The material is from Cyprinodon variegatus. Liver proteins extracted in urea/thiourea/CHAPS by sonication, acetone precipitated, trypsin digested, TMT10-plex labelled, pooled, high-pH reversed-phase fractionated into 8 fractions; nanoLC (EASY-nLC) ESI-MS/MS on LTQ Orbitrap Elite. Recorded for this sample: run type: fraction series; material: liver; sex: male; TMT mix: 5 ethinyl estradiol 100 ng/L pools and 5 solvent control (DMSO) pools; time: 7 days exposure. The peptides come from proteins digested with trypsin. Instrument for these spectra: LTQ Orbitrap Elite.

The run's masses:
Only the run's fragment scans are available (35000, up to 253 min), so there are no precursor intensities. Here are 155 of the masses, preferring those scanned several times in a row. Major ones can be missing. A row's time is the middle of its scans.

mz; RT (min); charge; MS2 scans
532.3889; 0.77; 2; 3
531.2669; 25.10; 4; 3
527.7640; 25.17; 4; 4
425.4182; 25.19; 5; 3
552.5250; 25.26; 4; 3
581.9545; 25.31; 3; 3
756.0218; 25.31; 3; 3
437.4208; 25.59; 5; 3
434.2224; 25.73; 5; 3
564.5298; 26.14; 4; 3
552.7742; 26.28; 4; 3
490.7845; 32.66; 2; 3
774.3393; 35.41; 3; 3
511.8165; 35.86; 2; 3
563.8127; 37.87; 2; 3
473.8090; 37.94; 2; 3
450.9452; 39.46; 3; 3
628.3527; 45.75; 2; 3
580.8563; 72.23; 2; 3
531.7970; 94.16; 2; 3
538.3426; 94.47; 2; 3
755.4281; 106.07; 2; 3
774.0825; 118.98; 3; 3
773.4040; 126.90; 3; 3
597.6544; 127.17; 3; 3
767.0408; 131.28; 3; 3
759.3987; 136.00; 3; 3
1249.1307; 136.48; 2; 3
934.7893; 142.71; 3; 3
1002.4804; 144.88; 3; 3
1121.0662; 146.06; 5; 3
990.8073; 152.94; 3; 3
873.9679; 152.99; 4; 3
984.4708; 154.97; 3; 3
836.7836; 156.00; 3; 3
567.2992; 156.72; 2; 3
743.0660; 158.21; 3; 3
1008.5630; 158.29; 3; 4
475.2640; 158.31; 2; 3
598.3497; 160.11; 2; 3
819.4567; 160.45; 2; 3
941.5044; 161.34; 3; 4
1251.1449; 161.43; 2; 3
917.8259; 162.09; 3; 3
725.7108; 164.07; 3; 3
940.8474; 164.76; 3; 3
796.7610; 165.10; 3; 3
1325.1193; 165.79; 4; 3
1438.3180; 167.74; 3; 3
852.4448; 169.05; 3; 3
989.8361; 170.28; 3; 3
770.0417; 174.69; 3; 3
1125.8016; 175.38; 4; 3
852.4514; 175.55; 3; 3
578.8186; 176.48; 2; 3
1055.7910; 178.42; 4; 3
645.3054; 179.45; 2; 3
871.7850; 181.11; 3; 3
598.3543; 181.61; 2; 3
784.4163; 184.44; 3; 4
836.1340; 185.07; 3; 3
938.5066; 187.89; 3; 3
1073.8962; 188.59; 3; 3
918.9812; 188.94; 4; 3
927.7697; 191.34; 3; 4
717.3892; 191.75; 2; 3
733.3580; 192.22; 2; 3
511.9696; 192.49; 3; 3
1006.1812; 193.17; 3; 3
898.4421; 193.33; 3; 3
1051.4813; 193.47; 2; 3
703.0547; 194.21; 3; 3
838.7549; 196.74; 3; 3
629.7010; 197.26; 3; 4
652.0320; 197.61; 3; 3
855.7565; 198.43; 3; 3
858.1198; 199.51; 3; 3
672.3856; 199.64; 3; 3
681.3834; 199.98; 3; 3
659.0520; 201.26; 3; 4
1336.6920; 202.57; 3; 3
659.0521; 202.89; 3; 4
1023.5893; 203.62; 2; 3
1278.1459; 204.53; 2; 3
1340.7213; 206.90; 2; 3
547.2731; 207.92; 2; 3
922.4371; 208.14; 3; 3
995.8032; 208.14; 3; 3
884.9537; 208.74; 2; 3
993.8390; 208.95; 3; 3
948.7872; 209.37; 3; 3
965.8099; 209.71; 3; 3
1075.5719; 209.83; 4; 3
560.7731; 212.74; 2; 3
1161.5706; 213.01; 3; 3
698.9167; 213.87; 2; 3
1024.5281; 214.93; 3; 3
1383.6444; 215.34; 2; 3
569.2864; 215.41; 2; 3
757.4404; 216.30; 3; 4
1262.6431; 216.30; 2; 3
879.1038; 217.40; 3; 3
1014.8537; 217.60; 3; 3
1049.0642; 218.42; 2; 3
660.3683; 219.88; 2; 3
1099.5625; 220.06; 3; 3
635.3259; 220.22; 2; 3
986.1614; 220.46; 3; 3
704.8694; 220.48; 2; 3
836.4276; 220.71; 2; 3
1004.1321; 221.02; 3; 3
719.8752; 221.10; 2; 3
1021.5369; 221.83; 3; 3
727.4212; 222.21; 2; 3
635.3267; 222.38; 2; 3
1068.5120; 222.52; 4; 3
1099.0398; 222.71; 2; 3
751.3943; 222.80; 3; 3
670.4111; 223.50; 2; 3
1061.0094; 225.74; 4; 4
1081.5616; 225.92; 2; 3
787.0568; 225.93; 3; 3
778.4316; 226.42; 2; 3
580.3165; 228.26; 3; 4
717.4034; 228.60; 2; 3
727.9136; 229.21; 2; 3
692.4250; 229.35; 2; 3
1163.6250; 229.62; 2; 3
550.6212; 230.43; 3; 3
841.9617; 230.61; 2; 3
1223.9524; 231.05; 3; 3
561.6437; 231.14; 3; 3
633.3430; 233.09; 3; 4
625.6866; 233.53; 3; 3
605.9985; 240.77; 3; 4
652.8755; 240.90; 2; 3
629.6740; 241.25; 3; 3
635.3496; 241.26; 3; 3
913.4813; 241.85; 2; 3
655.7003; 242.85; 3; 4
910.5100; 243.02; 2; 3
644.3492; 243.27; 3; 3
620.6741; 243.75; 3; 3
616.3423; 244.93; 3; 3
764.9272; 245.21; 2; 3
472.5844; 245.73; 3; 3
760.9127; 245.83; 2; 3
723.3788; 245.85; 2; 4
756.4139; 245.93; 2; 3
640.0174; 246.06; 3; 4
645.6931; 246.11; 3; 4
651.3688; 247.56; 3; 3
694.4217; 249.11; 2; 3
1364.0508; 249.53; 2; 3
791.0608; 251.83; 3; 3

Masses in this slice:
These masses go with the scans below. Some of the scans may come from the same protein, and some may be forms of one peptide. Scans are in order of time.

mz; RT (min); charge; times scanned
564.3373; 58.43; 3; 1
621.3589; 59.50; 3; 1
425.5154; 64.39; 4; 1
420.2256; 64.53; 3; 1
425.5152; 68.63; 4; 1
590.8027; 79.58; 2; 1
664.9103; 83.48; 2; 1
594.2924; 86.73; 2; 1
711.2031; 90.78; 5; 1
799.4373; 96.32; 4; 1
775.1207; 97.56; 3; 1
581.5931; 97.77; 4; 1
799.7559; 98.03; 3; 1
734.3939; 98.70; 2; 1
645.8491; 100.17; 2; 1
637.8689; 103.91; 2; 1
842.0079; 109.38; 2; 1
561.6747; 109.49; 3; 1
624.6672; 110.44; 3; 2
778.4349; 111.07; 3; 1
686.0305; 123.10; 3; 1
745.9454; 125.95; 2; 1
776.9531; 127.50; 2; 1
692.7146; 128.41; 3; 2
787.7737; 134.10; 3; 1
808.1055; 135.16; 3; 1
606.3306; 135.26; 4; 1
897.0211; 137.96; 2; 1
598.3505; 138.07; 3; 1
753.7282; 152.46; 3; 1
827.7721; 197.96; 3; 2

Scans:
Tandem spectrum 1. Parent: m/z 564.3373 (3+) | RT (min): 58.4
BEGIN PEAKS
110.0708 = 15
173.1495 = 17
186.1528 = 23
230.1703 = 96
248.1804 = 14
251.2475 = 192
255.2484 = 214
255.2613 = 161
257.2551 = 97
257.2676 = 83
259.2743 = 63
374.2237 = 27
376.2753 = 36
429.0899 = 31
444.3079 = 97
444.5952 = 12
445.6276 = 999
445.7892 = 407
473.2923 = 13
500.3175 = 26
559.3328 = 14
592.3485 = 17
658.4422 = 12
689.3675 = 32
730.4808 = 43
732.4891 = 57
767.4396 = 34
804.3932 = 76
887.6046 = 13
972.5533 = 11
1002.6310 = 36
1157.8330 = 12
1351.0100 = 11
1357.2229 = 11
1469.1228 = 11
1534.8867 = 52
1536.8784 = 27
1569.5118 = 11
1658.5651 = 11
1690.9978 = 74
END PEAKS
Possible identities:
  (tmt)-GSVTN(deam)DPGK(tmt)K(tmt) | probable, 90%
Peak annotations:
y1 376.2753
y4 887.6046
y4^2 444.3079
y5 1002.6310
y6^2 559.3328
b2 374.2237
b3 473.2923
b5 689.3675
b6 804.3932
p 1690.9978
tag ion 230.1703

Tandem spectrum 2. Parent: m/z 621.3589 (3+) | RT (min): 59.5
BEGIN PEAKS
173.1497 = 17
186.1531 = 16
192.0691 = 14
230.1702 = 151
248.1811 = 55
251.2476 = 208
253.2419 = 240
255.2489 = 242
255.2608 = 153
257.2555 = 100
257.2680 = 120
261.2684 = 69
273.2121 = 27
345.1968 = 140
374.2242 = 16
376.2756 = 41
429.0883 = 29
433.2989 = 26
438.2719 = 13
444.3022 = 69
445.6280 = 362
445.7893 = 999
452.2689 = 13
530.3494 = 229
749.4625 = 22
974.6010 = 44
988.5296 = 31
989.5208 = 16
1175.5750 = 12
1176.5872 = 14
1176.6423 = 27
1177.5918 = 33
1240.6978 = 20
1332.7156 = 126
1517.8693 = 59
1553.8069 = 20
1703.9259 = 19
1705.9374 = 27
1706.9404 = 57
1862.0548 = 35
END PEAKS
Possible identities:
  (tmt)-N(deam)GK(tmt)GSVTNDPGK(tmt) | likely, 70%
  another sequence or form | unlikely, 30%
Peak annotations:
y1 376.2756
y2 433.2989
y3 530.3494
y11 1517.8693
b1 345.1968
b5^2 452.2689
b9 1332.7156
a2 374.2242
p 1862.0548
tag ion 230.1702

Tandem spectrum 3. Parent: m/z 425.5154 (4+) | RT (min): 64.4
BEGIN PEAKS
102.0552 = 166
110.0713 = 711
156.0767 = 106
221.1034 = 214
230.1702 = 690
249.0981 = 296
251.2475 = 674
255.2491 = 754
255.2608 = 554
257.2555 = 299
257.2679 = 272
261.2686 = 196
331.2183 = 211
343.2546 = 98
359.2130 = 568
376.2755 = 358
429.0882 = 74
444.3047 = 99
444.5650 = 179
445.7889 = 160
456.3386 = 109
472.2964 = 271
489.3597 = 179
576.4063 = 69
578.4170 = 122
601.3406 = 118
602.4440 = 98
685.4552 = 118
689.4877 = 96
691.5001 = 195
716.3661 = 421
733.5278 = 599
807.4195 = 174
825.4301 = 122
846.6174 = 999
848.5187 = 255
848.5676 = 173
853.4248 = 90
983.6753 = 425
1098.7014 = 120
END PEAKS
Possible identities:
  (tmt)-EIEN(deam)HLK(tmt)K(tmt) | confident, 99%
Peak annotations:
y1 376.2755
y2 733.5278
y3 846.6174
y4 983.6753
y5 1098.7014
b1 359.2130
b2 472.2964
b3 601.3406
b4 716.3661
b5 853.4248
a1 331.2183
a2 444.3047
a5 825.4301
immonium E 102.0552
immonium H 110.0713
tag ion 230.1702

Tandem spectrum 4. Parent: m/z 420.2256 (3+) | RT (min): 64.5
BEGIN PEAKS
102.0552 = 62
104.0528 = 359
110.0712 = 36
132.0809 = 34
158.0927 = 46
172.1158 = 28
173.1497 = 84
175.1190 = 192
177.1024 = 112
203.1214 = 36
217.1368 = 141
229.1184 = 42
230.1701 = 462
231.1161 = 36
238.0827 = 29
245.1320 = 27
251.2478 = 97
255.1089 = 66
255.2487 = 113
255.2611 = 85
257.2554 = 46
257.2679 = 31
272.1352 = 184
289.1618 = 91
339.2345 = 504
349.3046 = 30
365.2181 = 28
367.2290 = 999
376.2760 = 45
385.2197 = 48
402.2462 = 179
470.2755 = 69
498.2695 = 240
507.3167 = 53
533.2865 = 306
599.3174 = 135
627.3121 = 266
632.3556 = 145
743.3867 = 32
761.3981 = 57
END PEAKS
Possible identities:
  (tmt)-HMEVMINR | confident, 99%
Peak annotations:
y1 175.1190
y2 289.1618
y3 402.2462
y4 533.2865
y5 632.3556
y6 761.3981
b1 367.2290
b2 498.2695
b3 627.3121
y1-17 158.0927
y2-17 272.1352
y3-17 385.2197
y6-18 743.3867
a1 339.2345
a2 470.2755
a3 599.3174
int(VM-28) 203.1214
int(MI-28) 217.1368
int(EV) 229.1184
int(VM) 231.1161
int(MI) 245.1320
immonium E 102.0552
immonium M 104.0528
immonium H 110.0712
tag ion 230.1701

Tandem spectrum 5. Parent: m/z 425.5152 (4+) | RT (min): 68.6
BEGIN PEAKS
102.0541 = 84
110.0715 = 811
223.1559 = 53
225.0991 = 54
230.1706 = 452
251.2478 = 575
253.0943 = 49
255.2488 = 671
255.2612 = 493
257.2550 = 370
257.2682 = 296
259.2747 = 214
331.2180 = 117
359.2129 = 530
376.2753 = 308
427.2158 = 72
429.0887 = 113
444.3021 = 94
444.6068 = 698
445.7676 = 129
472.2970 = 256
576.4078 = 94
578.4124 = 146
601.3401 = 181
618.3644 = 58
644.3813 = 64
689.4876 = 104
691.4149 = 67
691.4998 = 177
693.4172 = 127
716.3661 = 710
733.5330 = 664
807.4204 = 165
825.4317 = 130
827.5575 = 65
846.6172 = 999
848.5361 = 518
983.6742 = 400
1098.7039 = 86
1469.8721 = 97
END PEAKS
The same precursor as scan 3, but 4 min later. Shared peaks include scan 3's b2, b3, b4, y1, y2, y3, y4 and y5.
Possible identities:
  (tmt)-EIEN(deam)HLK(tmt)K(tmt) | confident, 99%
Peak annotations:
y1 376.2753
y2 733.5330
y3 846.6172
y4 983.6742
y5 1098.7039
b1 359.2129
b2 472.2970
b3 601.3401
b4 716.3661
b5^2 427.2158
a1 331.2180
a2 444.3021
int(N(deam)H-28) 225.0991
int(N(deam)H) 253.0943
immonium E 102.0541
immonium H 110.0715
tag ion 230.1706

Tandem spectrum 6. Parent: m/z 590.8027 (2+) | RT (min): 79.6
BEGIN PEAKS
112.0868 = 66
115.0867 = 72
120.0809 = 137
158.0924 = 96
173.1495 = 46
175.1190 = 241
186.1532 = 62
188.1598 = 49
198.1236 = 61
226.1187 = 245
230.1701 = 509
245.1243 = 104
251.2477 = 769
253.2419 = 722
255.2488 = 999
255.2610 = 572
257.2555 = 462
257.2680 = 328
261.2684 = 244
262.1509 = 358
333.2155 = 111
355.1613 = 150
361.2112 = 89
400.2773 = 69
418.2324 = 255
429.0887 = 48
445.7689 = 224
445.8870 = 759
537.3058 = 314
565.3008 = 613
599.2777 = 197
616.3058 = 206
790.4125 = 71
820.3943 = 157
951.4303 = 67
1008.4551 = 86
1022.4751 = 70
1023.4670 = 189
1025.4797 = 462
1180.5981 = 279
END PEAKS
Possible identities:
  (tmt)-MGFPQESR | confident, 99%
Peak annotations:
y1 175.1190
y2 262.1509
y5 616.3058
y7 820.3943
b1 361.2112
b2 418.2324
b3 565.3008
b5 790.4125
y1-17 158.0924
y2-17 245.1243
y5-17 599.2777
a1 333.2155
a3 537.3058
p 1180.5981
int(PQE) 355.1613
immonium R-17 112.0868
immonium F 120.0809
tag ion 230.1701

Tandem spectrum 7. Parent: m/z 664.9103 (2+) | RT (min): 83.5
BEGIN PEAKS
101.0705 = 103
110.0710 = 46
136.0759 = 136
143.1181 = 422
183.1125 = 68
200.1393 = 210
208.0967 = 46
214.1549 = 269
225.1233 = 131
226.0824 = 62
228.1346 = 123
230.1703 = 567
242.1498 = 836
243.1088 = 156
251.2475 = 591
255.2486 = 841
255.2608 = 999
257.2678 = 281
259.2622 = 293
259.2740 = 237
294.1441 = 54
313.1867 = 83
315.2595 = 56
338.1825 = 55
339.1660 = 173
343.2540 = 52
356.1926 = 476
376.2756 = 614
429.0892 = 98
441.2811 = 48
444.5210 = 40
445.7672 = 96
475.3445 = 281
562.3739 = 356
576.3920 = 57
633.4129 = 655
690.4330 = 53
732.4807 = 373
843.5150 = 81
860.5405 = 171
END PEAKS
Possible identities:
  LQNLQVASVK(tmt) | confident, 99%
Peak annotations:
y1 376.2756
y2 475.3445
y3 562.3739
y4 633.4129
y5 732.4807
y6 860.5405
b2 242.1498
b3 356.1926
y6-17 843.5150
b2-17 225.1233
b3-18 338.1825
b3-17 339.1660
a2 214.1549
int(NL-28) 200.1393
int(NL) 228.1346
int(QN) 243.1088
immonium Q 101.0705
tag ion 230.1703

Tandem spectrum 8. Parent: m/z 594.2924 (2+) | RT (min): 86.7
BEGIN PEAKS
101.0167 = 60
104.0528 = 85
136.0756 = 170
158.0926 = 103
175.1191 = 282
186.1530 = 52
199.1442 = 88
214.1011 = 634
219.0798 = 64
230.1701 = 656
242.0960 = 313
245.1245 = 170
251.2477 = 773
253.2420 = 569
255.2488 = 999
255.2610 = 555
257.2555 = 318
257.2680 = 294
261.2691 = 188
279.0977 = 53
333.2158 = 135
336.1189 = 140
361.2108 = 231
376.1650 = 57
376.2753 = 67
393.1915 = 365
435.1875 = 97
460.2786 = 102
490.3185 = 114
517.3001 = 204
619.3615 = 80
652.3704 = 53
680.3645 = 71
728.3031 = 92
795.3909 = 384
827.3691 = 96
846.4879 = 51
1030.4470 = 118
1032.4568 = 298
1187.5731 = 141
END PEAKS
Possible identities:
  (tmt)-MVGYDMSR | confident, 99%
Peak annotations:
y1 175.1191
y3 393.1915
y6 728.3031
y7 827.3691
b1 361.2108
b2 460.2786
b3 517.3001
b4 680.3645
b5 795.3909
y1-17 158.0926
y2-17 245.1245
y3-17 376.1650
a1 333.2158
a4 652.3704
p 1187.5731
int(GYD) 336.1189
int(VGYD) 435.1875
immonium M 104.0528
immonium Y 136.0756
tag ion 230.1701

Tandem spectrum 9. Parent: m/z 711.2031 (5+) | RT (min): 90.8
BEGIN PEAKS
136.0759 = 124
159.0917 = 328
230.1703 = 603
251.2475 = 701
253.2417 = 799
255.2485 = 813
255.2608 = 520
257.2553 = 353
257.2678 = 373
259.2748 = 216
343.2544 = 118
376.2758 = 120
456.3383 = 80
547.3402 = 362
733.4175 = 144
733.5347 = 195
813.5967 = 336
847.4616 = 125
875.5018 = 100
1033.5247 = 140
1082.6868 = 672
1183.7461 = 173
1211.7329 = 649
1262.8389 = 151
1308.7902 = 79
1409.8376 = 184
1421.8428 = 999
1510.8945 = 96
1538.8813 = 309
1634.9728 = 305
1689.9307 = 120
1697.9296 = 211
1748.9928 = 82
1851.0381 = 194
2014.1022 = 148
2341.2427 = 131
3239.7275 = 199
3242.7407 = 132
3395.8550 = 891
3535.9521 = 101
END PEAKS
Possible identities:
  (tmt)-LLK(tmt)PGDEPTEYTDNEEGK(tmt)DK(tmt)K(tmt) | confident, 99%
Peak annotations:
y1 376.2758
y2 733.5347
y5 1262.8389
y8 1634.9728
y9^2 875.5018
y10 1851.0381
y11 2014.1022
y14 2341.2427
b1 343.2544
b2 456.3383
b3 813.5967
b6 1082.6868
b7 1211.7329
b8 1308.7902
b9 1409.8376
b10 1538.8813
a7 1183.7461
a10 1510.8945
immonium Y 136.0759
tag ion 230.1703

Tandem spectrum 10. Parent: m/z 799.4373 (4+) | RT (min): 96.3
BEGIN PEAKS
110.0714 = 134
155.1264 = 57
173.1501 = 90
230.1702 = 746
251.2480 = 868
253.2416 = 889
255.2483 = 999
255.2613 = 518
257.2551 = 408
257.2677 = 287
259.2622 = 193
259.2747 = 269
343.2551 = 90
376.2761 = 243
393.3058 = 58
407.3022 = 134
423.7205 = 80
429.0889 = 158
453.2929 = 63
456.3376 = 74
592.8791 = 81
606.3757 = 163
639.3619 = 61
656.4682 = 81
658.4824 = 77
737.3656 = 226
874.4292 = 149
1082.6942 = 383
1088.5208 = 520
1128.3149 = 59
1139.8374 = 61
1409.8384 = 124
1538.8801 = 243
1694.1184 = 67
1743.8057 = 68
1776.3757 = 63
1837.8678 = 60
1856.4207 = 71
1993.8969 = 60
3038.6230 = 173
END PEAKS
Compared with scan 9, this peptide measures about 357.26 Da lighter. Recurring here: that scan's b1, b2, b6, b9, b10 and y1.
Possible identities:
  (tmt)-LLK(tmt)PGDEPTEYTDNEEGK(tmt)DK(tmt) | confident, 99%
Peak annotations:
y1 376.2761
y4^2 453.2929
y7^2 639.3619
b1 343.2551
b2 456.3376
b3^2 407.3022
b6 1082.6942
b7^2 606.3757
b9 1409.8384
b10 1538.8801
tag ion 230.1702

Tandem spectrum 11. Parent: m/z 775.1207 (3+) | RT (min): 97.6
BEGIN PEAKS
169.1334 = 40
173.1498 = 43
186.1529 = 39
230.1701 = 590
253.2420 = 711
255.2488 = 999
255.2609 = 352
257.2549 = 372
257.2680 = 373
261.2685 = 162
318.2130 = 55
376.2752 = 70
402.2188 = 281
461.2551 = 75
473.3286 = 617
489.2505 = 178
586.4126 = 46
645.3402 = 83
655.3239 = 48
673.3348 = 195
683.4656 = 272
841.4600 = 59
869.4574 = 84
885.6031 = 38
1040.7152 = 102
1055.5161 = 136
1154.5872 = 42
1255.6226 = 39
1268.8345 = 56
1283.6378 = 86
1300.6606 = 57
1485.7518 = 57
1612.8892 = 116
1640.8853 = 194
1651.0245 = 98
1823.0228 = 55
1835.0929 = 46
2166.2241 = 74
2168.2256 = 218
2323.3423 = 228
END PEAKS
Possible identities:
  (tmt)-GDSPSPVGEVEK(tmt)PLPK(tmt) | confident, 99%
Peak annotations:
y1 376.2752
y2 473.3286
y3 586.4126
y4 683.4656
y5 1040.7152
y7 1268.8345
y11 1651.0245
y13 1835.0929
b2 402.2188
b3 489.2505
b5 673.3348
b7 869.4574
b9 1055.5161
b10 1154.5872
b11 1283.6378
b12 1640.8853
b5-18 655.3239
a3 461.2551
a5 645.3402
a7 841.4600
a12 1612.8892
p 2323.3423
tag ion 230.1701

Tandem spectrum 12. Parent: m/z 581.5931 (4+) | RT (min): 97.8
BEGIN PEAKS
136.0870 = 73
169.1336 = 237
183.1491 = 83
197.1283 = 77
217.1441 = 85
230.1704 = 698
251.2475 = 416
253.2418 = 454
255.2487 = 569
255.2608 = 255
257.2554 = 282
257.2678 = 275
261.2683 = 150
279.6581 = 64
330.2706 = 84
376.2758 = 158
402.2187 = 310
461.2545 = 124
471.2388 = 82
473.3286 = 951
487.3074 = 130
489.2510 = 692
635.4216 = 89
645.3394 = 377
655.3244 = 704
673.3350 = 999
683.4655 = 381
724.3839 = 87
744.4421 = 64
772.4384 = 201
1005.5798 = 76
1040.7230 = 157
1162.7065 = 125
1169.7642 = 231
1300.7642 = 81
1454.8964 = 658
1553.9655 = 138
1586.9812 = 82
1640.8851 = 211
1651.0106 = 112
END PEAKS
The same neutral mass as scan 11, at another charge and at about the same time. The peaks in common include scan 11's b3, b5, b12, y1, y2, y4, y5 and y11.
Possible identities:
  (tmt)-GDSPSPVGEVEK(tmt)PLPK(tmt) | confident, 99%
Peak annotations:
y1 376.2758
y2 473.3286
y4 683.4655
y5 1040.7230
y6 1169.7642
y9 1454.8964
y10 1553.9655
y11 1651.0106
b2 402.2187
b3 489.2510
b5 673.3350
b12 1640.8851
b3-18 471.2388
b5-18 655.3244
a3 461.2545
a5 645.3394
int(PV-28) 169.1336
int(PV) 197.1283
int(EK(tmt)) 487.3074
tag ion 230.1704

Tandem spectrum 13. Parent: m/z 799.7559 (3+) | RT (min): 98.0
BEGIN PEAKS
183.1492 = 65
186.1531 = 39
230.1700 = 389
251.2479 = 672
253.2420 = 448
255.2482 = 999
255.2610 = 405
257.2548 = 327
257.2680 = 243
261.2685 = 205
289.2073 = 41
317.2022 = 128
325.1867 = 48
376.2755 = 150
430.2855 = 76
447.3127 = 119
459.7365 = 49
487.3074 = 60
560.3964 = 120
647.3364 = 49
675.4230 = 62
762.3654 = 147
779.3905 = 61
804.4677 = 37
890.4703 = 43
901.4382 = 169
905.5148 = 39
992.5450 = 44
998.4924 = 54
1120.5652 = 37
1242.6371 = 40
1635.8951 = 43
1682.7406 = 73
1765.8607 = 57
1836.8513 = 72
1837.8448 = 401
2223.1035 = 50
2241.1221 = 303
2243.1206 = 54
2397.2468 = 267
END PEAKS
Possible identities:
  (tmt)-SIGC(cam)DRPINYSTEDLAK(tmt) | confident, 99%
Peak annotations:
y1 376.2755
y2 447.3127
y3 560.3964
y4 675.4230
y5 804.4677
y6 905.5148
y7 992.5450
y12 1635.8951
b1 317.2022
b2 430.2855
b3 487.3074
b4 647.3364
b5 762.3654
b6^2 459.7365
b9 1242.6371
b14 1837.8448
b6-17 901.4382
b7-17 998.4924
a1 289.2073
p 2397.2468
int(PIN) 325.1867
tag ion 230.1700

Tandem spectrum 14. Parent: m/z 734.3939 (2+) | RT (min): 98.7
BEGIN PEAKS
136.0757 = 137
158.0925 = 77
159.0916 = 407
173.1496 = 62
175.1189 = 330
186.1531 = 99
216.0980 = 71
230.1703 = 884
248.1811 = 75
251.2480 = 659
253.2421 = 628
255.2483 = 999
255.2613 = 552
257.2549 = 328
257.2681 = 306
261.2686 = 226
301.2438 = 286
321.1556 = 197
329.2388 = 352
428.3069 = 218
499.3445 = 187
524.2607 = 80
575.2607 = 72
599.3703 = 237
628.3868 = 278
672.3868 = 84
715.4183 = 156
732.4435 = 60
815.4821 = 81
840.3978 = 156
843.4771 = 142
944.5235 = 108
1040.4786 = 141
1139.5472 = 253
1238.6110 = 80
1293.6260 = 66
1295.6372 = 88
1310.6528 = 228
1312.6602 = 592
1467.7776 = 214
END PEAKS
Possible identities:
  (tmt)-VVAESQTWYR | confident, 99%
Peak annotations:
y1 175.1189
y3 524.2607
y6 840.3978
y8 1040.4786
y9 1139.5472
b1 329.2388
b2 428.3069
b3 499.3445
b4 628.3868
b5 715.4183
b6 843.4771
b7 944.5235
y1-17 158.0925
y2-17 321.1556
a1 301.2438
a6 815.4821
p 1467.7776
immonium Y 136.0757
immonium W 159.0916
tag ion 230.1703

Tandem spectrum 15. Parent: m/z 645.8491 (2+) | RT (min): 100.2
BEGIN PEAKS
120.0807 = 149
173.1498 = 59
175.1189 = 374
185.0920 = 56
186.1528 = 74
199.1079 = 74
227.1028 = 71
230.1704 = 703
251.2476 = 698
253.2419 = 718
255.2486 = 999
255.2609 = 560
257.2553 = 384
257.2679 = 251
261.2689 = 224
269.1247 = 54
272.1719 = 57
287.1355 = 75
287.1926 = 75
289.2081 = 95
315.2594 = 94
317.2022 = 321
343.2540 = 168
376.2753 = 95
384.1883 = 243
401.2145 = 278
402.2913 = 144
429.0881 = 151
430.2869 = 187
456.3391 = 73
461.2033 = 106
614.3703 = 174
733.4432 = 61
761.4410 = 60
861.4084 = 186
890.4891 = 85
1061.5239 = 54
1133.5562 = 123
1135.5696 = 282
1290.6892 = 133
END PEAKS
Possible identities:
  (tmt)-SLPSFEPER | confident, 99%
Peak annotations:
y1 175.1189
y3 401.2145
y7 861.4084
b1 317.2022
b2 430.2869
b4 614.3703
b5 761.4410
b6 890.4891
y2-17 287.1355
y3-17 384.1883
a1 289.2081
a2 402.2913
a5 733.4432
p 1290.6892
int(PSFE) 461.2033
immonium F 120.0807
tag ion 230.1704

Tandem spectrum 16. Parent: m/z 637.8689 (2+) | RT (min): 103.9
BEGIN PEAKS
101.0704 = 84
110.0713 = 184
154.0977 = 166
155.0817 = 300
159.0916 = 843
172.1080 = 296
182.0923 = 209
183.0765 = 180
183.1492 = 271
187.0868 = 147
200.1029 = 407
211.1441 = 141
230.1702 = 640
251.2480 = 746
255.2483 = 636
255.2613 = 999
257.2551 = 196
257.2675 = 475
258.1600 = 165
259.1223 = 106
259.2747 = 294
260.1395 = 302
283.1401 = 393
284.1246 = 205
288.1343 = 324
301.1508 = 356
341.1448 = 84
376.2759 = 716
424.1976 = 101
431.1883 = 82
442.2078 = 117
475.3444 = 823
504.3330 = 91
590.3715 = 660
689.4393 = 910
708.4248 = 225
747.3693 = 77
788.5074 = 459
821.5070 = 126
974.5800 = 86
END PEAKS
Possible identities:
  QATWVVDVK(tmt) | confident, 99%
Peak annotations:
y1 376.2759
y2 475.3444
y3 590.3715
y4 689.4393
y5 788.5074
y6 974.5800
b2 200.1029
b3 301.1508
b2-18 182.0923
b2-17 183.0765
b3-18 283.1401
b3-17 284.1246
a1 101.0704
a2 172.1080
int(TW-28) 260.1395
int(TW) 288.1343
immonium W 159.0916
tag ion 230.1702

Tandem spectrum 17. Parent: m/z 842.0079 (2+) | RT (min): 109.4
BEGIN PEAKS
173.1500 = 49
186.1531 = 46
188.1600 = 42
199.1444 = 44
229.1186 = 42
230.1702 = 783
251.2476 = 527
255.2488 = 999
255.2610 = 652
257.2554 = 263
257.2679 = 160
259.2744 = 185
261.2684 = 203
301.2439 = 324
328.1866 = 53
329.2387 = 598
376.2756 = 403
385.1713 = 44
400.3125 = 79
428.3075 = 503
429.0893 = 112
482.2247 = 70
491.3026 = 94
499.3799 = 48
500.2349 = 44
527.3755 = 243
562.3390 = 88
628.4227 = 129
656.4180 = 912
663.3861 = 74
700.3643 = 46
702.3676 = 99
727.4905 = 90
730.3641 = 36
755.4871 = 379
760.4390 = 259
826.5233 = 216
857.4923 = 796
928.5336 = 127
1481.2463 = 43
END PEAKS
Possible identities:
  (tmt)-VVVEVAPPTADK(tmt) | confident, 99%
Peak annotations:
y1 376.2756
y2 491.3026
y3 562.3390
y4 663.3861
y5 760.4390
y6 857.4923
y7 928.5336
b1 329.2387
b2 428.3075
b3 527.3755
b4 656.4180
b5 755.4871
b6 826.5233
a1 301.2439
a2 400.3125
a3 499.3799
a4 628.4227
a5 727.4905
int(VV) 199.1444
int(VE) 229.1186
int(VVE) 328.1866
int(PTAD) 385.1713
int(PPTAD) 482.2247
tag ion 230.1702

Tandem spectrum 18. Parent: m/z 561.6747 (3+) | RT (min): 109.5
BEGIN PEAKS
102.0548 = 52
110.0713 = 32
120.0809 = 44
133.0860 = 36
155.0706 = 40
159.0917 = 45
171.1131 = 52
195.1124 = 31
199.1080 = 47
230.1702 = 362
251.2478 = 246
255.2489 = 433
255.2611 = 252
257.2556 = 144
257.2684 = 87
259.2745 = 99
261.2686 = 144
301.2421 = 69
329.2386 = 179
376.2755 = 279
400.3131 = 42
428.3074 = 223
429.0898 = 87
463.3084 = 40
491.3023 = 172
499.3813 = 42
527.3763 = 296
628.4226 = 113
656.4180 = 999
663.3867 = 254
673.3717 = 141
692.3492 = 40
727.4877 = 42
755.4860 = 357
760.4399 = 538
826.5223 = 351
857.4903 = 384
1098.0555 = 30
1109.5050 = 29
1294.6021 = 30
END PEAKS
Same neutral mass as scan 17, at another charge and at about the same time. Recurring here: that scan's b4, b5, b6, y1, y2, y4, y5 and y6.
Possible identities:
  (tmt)-VVVEVAPPTADK(tmt) | confident, 99%
Peak annotations:
y1 376.2755
y2 491.3023
y4 663.3867
y5 760.4399
y6 857.4903
b1 329.2386
b2 428.3074
b3 527.3763
b4 656.4180
b5 755.4860
b6 826.5223
a1 301.2421
a2 400.3131
a3 499.3813
a4 628.4226
a5 727.4877
int(VA) 171.1131
int(PP) 195.1124
int(PT) 199.1080
immonium E 102.0548
tag ion 230.1702

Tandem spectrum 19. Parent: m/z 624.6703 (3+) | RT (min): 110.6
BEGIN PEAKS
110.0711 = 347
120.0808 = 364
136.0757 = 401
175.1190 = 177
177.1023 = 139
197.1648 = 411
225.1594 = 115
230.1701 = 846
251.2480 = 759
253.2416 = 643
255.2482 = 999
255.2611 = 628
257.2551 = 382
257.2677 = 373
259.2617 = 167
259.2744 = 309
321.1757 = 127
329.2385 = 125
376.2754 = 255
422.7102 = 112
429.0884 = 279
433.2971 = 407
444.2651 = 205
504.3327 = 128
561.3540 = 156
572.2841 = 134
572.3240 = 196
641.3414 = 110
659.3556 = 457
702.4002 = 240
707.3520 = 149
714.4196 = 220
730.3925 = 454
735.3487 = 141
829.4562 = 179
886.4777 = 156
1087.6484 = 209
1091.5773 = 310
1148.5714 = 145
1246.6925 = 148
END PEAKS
Possible identities:
  (tmt)-VDQSAVGFDYQGK(tmt) | confident, 99%
Peak annotations:
y1 376.2754
y2 433.2971
y3 561.3540
b1 329.2385
b2 444.2651
b3 572.3240
b4 659.3556
b5 730.3925
b6 829.4562
b7 886.4777
b9 1148.5714
b4-18 641.3414
a5 702.4002
immonium F 120.0808
immonium Y 136.0757
tag ion 230.1701

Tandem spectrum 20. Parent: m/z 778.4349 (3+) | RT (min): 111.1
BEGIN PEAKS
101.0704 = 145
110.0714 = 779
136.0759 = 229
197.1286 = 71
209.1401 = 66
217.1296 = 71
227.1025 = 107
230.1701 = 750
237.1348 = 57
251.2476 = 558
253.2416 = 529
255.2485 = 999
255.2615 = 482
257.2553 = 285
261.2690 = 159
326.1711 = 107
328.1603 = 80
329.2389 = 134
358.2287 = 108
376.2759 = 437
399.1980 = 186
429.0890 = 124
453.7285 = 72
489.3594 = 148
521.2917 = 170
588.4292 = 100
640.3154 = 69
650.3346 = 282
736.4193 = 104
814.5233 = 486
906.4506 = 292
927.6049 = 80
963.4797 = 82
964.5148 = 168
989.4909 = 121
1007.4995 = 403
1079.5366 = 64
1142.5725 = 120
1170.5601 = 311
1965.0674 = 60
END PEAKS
Possible identities:
  (tmt)-QYEQQTYHVIPEVIK(tmt) | confident, 99%
Peak annotations:
y1 376.2759
y2 489.3594
y3 588.4292
y5 814.5233
y6 927.6049
b1 358.2287
b2 521.2917
b3 650.3346
b5 906.4506
b6 1007.4995
b7 1170.5601
b6-18 989.4909
a7 1142.5725
int(HV-28) 209.1401
int(PE) 227.1025
int(HV) 237.1348
int(PEV) 326.1711
immonium Q 101.0704
immonium H 110.0714
immonium Y 136.0759
tag ion 230.1701

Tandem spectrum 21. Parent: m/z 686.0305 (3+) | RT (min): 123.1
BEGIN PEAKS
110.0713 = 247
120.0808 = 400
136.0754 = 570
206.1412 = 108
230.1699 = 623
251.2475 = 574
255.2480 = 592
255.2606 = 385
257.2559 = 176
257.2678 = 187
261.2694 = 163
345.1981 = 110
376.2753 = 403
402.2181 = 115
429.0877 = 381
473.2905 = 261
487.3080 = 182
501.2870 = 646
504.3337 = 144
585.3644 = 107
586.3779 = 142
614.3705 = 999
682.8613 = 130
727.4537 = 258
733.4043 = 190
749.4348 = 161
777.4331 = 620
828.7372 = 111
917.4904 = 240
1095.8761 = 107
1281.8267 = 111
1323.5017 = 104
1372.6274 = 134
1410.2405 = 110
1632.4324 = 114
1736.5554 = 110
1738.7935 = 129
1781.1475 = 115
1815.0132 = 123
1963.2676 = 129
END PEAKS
Possible identities:
  (tmt)-DGVLYFTNPSNDQK(tmt) | confident, 99%
Peak annotations:
y1 376.2753
y2 504.3337
y4 733.4043
y6 917.4904
b1 345.1981
b2 402.2181
b3 501.2870
b4 614.3705
b5 777.4331
y2-17 487.3080
a3 473.2905
a4 586.3779
a5 749.4348
immonium F 120.0808
immonium Y 136.0754
tag ion 230.1699

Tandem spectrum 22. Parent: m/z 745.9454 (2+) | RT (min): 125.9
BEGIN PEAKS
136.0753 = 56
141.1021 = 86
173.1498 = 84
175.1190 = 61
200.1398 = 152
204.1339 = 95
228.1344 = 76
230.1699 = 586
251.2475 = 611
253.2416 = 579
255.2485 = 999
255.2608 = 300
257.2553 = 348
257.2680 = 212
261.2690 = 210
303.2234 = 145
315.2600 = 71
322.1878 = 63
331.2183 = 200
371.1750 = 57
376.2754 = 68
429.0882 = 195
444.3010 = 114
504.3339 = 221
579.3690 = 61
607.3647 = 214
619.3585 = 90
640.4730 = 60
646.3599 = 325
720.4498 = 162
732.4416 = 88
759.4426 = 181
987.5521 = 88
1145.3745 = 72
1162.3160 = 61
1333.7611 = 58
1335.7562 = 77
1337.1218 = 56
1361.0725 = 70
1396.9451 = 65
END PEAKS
Possible identities:
  (tmt)-TISDLIDQK(tmt) | confident, 99%
Peak annotations:
y1 376.2754
y2 504.3339
y3 619.3585
y4 732.4416
b1 331.2183
b2 444.3010
b4 646.3599
b5 759.4426
b7 987.5521
a1 303.2234
tag ion 230.1699

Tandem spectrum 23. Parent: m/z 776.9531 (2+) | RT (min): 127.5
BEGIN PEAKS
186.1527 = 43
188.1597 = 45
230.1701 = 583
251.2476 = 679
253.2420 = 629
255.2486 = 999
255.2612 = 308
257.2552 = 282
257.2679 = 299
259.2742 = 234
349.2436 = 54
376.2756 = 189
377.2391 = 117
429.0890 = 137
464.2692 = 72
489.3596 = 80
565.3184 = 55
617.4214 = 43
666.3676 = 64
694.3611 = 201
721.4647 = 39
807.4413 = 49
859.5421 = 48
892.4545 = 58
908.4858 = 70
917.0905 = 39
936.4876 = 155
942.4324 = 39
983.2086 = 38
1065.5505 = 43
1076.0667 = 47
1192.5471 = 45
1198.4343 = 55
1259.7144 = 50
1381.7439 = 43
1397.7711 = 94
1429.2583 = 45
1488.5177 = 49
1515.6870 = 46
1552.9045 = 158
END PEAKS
Possible identities:
  (tmt)-FSTELEQLK(tmt) | confident, 99%
Peak annotations:
y1 376.2756
y2 489.3596
y3 617.4214
y5 859.5421
b1 377.2391
b2 464.2692
b3 565.3184
b4 694.3611
b5 807.4413
b6 936.4876
a1 349.2436
a4 666.3676
p 1552.9045
tag ion 230.1701

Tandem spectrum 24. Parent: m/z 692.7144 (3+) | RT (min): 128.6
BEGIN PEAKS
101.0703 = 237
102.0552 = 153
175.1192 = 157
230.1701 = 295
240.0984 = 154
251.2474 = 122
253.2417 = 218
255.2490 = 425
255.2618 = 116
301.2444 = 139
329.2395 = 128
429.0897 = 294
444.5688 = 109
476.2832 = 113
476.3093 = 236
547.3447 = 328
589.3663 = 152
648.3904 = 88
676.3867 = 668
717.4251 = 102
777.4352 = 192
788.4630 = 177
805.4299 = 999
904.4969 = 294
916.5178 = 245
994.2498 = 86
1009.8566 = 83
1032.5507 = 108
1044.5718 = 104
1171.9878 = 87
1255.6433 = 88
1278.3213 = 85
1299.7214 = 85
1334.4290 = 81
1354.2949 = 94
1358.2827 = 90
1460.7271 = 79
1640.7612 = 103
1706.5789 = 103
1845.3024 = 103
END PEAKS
Possible identities:
  (tmt)-VFAEEVQQQAQLSTIR | confident, 99%
Peak annotations:
y1 175.1192
y4 476.2832
y5 589.3663
y6 717.4251
y7 788.4630
y8 916.5178
y9 1044.5718
b1 329.2395
b2 476.3093
b3 547.3447
b4 676.3867
b5 805.4299
b6 904.4969
b7 1032.5507
a1 301.2444
a4 648.3904
a5 777.4352
immonium Q 101.0703
immonium E 102.0552
tag ion 230.1701

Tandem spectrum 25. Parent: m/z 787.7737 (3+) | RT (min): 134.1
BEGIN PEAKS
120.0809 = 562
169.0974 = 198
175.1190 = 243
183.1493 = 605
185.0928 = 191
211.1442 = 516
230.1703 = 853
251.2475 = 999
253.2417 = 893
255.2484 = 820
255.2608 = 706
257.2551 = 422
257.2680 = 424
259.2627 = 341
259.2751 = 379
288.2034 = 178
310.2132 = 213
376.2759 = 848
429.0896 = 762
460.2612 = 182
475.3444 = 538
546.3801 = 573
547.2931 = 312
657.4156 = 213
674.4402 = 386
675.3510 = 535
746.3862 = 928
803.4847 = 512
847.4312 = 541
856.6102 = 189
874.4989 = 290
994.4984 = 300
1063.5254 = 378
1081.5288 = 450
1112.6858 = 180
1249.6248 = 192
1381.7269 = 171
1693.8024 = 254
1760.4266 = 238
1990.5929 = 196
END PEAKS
Possible identities:
  (tmt)-ETSQATFSPAPLVEQAVK(tmt) | confident, 99%
Peak annotations:
y1 376.2759
y2 475.3444
y3 546.3801
y4 674.4402
y5 803.4847
y8 1112.6858
b2 460.2612
b3 547.2931
b4 675.3510
b5 746.3862
b6 847.4312
b7 994.4984
b8 1081.5288
b10 1249.6248
y4-17 657.4156
b8-18 1063.5254
int(PA) 169.0974
int(PL-28) 183.1493
int(SP) 185.0928
int(PL) 211.1442
int(PLV) 310.2132
immonium F 120.0809
tag ion 230.1703

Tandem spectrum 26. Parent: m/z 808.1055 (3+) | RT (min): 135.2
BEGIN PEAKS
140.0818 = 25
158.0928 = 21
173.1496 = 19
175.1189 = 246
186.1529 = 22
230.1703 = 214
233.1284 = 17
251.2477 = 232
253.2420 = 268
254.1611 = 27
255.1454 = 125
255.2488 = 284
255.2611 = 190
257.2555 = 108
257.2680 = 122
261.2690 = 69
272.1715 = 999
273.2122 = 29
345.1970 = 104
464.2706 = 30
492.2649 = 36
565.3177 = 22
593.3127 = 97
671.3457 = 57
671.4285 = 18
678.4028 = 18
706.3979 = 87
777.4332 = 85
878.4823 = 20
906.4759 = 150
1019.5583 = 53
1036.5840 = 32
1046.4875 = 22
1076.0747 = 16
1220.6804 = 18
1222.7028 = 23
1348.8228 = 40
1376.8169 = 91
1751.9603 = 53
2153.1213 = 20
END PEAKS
Possible identities:
  (tmt)-DFTLAELK(tmt)PYDGVQDPR | confident, 99%
Peak annotations:
y1 175.1189
y2 272.1715
y6 671.3457
y9 1046.4875
b1 345.1970
b2 492.2649
b3 593.3127
b4 706.3979
b5 777.4332
b6 906.4759
b7 1019.5583
b8 1376.8169
b11 1751.9603
b15^2 1076.0747
y1-17 158.0928
y2-18 254.1611
y2-17 255.1454
a2 464.2706
a3 565.3177
a4 678.4028
a6 878.4823
a8 1348.8228
int(AELK(tmt)) 671.4285
tag ion 230.1703

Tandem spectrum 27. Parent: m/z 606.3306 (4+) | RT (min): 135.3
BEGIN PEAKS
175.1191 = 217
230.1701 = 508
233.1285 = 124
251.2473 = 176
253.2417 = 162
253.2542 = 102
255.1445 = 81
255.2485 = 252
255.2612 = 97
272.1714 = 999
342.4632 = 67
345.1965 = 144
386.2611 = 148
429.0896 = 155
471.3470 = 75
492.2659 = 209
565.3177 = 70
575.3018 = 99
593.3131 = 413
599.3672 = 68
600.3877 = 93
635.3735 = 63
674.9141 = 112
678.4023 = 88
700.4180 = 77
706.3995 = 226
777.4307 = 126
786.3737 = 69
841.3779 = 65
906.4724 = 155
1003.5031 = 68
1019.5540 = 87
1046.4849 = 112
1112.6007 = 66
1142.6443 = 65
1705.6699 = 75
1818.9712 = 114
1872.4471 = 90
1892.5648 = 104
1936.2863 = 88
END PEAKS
The same neutral mass as scan 26, at another charge and at about the same time. Shared peaks include scan 26's b3, b4, b5, b6, b7, y1, y2 and y9.
Possible identities:
  (tmt)-DFTLAELK(tmt)PYDGVQDPR | confident, 99%
Peak annotations:
y1 175.1191
y2 272.1714
y7 786.3737
y9 1046.4849
b1 345.1965
b2 492.2659
b3 593.3131
b4 706.3995
b5 777.4307
b6 906.4724
b7 1019.5540
y2-17 255.1445
b3-18 575.3018
a3 565.3177
a4 678.4023
int(LK(tmt)) 471.3470
int(ELK(tmt)) 600.3877
tag ion 230.1701

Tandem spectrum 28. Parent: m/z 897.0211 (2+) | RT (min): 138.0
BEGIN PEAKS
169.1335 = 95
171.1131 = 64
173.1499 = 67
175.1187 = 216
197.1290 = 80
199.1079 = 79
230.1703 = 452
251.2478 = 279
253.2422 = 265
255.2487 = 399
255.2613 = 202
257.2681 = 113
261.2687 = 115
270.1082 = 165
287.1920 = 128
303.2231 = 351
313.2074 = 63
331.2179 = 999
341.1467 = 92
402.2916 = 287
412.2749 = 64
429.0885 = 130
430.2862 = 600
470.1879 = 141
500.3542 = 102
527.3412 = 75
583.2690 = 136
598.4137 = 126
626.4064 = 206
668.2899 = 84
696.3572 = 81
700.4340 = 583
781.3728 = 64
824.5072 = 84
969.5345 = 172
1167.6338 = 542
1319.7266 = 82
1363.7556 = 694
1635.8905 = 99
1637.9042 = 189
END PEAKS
Possible identities:
  (tmt)-TVPVPTPGDAELLVR | confident, 99%
Peak annotations:
y1 175.1187
y4 500.3542
y6 700.4340
y9 969.5345
y11 1167.6338
y13 1363.7556
b1 331.2179
b2 430.2862
b3 527.3412
b4 626.4064
b6 824.5072
b2-18 412.2749
a1 303.2231
a2 402.2916
a4 598.4137
int(VP-28) 169.1335
int(PT-28) 171.1131
int(VP) 197.1290
int(PT) 199.1079
int(PGD) 270.1082
int(PGDA) 341.1467
int(PGDAE) 470.1879
int(PGDAEL) 583.2690
tag ion 230.1703

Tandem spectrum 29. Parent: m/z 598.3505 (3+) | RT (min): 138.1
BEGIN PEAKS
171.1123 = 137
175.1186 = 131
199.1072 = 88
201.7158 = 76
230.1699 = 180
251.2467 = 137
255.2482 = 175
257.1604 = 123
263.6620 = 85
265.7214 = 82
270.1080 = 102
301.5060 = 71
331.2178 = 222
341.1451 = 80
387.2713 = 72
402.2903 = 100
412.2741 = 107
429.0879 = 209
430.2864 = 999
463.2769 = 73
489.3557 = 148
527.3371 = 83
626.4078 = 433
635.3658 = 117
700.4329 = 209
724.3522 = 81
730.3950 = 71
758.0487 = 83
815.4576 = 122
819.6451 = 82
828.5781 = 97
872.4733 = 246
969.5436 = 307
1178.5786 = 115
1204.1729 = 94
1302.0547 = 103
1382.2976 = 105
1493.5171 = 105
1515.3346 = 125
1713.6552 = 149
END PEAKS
Same neutral mass as scan 28, at another charge and at about the same time. The peaks in common include that scan's b1, b2, b3, b4, y1, y6 and y9.
Possible identities:
  (tmt)-TVPVPTPGDAELLVR | confident, 99%
Peak annotations:
y1 175.1186
y3 387.2713
y6 700.4329
y7 815.4576
y8 872.4733
y9 969.5436
b1 331.2178
b2 430.2864
b3 527.3371
b4 626.4078
y2-17 257.1604
b2-18 412.2741
a2 402.2903
int(PT-28) 171.1123
int(PT) 199.1072
int(PGD) 270.1080
int(PGDA) 341.1451
tag ion 230.1699

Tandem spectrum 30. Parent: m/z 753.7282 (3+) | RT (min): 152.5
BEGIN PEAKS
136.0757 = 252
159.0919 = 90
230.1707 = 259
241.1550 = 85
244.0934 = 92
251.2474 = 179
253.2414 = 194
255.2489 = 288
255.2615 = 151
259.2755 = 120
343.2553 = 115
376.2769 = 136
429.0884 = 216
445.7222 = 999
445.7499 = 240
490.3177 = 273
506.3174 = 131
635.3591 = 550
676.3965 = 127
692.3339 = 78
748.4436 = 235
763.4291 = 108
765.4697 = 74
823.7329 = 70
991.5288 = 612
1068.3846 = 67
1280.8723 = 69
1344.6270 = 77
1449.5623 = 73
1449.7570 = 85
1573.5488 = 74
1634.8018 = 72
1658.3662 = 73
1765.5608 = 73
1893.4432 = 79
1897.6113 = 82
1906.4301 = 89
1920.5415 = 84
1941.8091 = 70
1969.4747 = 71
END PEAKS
Possible identities:
  (tmt)-IYEIQDVYENSWNK(tmt) | confident, 99%
Peak annotations:
y1 376.2769
y2 490.3177
y3 676.3965
y4 763.4291
y9^2 692.3339
b1 343.2553
b2 506.3174
b3 635.3591
b4 748.4436
b6 991.5288
immonium Y 136.0757
immonium W 159.0919
tag ion 230.1707

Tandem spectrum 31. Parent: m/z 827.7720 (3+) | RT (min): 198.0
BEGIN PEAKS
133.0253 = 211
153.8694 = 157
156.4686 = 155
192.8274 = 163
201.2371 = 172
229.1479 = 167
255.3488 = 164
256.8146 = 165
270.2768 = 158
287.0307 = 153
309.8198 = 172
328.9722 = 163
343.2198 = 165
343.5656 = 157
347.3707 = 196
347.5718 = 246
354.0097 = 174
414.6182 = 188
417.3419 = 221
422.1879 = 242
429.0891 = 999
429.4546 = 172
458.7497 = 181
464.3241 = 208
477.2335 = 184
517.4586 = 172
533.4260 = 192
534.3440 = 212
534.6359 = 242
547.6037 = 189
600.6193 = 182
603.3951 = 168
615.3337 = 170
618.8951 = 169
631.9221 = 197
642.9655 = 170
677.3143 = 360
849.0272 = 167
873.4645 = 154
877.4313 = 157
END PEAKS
Possible identities:
  (tmt)-ADC(cam)TLSIGDEDLLALMTGK(tmt) | possible, 60%
  another sequence or form | possible, 40%
Peak annotations:
y3 534.3440
b4 677.3143
b6 877.4313

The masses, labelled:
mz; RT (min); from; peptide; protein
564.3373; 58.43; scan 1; (tmt)-GSVTN(deam)DPGK(tmt)K(tmt); Sterol carrier protein 2 (A0A3Q2CYW3)
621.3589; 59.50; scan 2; (tmt)-N(deam)GK(tmt)GSVTNDPGK(tmt) (uncertain); Sterol carrier protein 2 (A0A3Q2CYW3), if the peptide is right
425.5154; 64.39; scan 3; (tmt)-EIEN(deam)HLK(tmt)K(tmt); Sterol carrier protein 2 (A0A3Q2CYW3)
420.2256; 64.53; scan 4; (tmt)-HMEVMINR; Sterol carrier protein 2 (A0A3Q2CYW3)
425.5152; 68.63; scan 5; (tmt)-EIEN(deam)HLK(tmt)K(tmt); Sterol carrier protein 2 (A0A3Q2CYW3)
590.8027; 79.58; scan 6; (tmt)-MGFPQESR; Sterol carrier protein 2 (A0A3Q2CYW3)
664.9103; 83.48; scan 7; LQNLQVASVK(tmt); Sterol carrier protein 2 (A0A3Q2CYW3)
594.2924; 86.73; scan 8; (tmt)-MVGYDMSR; Sterol carrier protein 2 (A0A3Q2CYW3)
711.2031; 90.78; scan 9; (tmt)-LLK(tmt)PGDEPTEYTDNEEGK(tmt)DK(tmt)K(tmt); Membrane-associated progesterone receptor component 1 (A0A3Q2DRX0)
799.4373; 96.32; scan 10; (tmt)-LLK(tmt)PGDEPTEYTDNEEGK(tmt)DK(tmt); Membrane-associated progesterone receptor component 1 (A0A3Q2DRX0)
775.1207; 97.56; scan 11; (tmt)-GDSPSPVGEVEK(tmt)PLPK(tmt); Membrane-associated progesterone receptor component 1 (A0A3Q2DRX0)
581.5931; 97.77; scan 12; (tmt)-GDSPSPVGEVEK(tmt)PLPK(tmt); Membrane-associated progesterone receptor component 1 (A0A3Q2DRX0)
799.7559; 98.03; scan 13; (tmt)-SIGC(cam)DRPINYSTEDLAK(tmt); 15-oxoprostaglandin 13-reductase (A0A3Q2GN59)
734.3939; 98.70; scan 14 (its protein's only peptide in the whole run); (tmt)-VVAESQTWYR; Transmembrane p24 trafficking protein 3 (A0A3Q2D446) (rests on one peptide)
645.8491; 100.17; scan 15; (tmt)-SLPSFEPER; Mitotic spindle positioning (A0A3Q2EB59)
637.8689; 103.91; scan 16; QATWVVDVK(tmt); Sterol carrier protein 2 (A0A3Q2CYW3)
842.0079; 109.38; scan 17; (tmt)-VVVEVAPPTADK(tmt); 15-oxoprostaglandin 13-reductase (A0A3Q2GN59)
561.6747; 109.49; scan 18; (tmt)-VVVEVAPPTADK(tmt); 15-oxoprostaglandin 13-reductase (A0A3Q2GN59)
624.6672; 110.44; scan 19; (tmt)-VDQSAVGFDYQGK(tmt); Cortactin (A0A3Q2DF18)
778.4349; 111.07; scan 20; (tmt)-QYEQQTYHVIPEVIK(tmt); EIF3L
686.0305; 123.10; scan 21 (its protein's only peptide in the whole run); (tmt)-DGVLYFTNPSNDQK(tmt); Sialidase-1 (A0A3Q2CAQ5) (rests on one peptide)
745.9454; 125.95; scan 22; (tmt)-TISDLIDQK(tmt); EIF3L
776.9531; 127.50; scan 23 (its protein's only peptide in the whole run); (tmt)-FSTELEQLK(tmt); Solute carrier family 2 member 2 (A0A3Q2D7L1) (rests on one peptide)
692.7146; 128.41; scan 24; (tmt)-VFAEEVQQQAQLSTIR; EIF3L
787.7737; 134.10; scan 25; (tmt)-ETSQATFSPAPLVEQAVK(tmt); Mitotic spindle positioning (A0A3Q2EB59)
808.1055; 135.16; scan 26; (tmt)-DFTLAELK(tmt)PYDGVQDPR; Membrane-associated progesterone receptor component 1 (A0A3Q2DRX0)
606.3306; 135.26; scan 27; (tmt)-DFTLAELK(tmt)PYDGVQDPR; Membrane-associated progesterone receptor component 1 (A0A3Q2DRX0)
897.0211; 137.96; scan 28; (tmt)-TVPVPTPGDAELLVR; 15-oxoprostaglandin 13-reductase (A0A3Q2GN59)
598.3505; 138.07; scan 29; (tmt)-TVPVPTPGDAELLVR; 15-oxoprostaglandin 13-reductase (A0A3Q2GN59)
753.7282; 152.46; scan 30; (tmt)-IYEIQDVYENSWNK(tmt); EIF3L
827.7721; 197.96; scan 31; (tmt)-ADC(cam)TLSIGDEDLLALMTGK(tmt) (uncertain); Sterol carrier protein 2 (A0A3Q2CYW3), if the peptide is right

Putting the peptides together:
- Scans 1, 3, 4, 5, 6, 7, 8 and 16: 7 peptides of Sterol carrier protein 2 (A0A3Q2CYW3). These scans cover residues 135-142, 267-274, 397-404, 430-437, 462-470, 474-483 and 526-535 of its 538 residues. Scans 2 and 31 may belong here too.
- Scans 9, 10, 11, 12, 26 and 27: 4 peptides of Membrane-associated progesterone receptor component 1 (A0A3Q2DRX0). These scans cover residues 47-62, 67-83 and 165-185 of its 187 residues.
- Scans 13, 17, 18, 28 and 29: 3 peptides of 15-oxoprostaglandin 13-reductase (A0A3Q2GN59). These scans cover residues 81-95, 243-259 and 393-404 of its 407 residues.
- Scans 15 and 25: 2 peptides of Mitotic spindle positioning (A0A3Q2EB59). These scans cover residues 455-463 and 642-659 of its 783 residues.
- Scans 20, 22, 24 and 30: 4 peptides of Eukaryotic translation initiation factor 3 subunit L (EIF3L, A0A3Q2C6V5). These scans cover residues 34-48, 57-65, 83-96 and 441-456 of its 570 residues.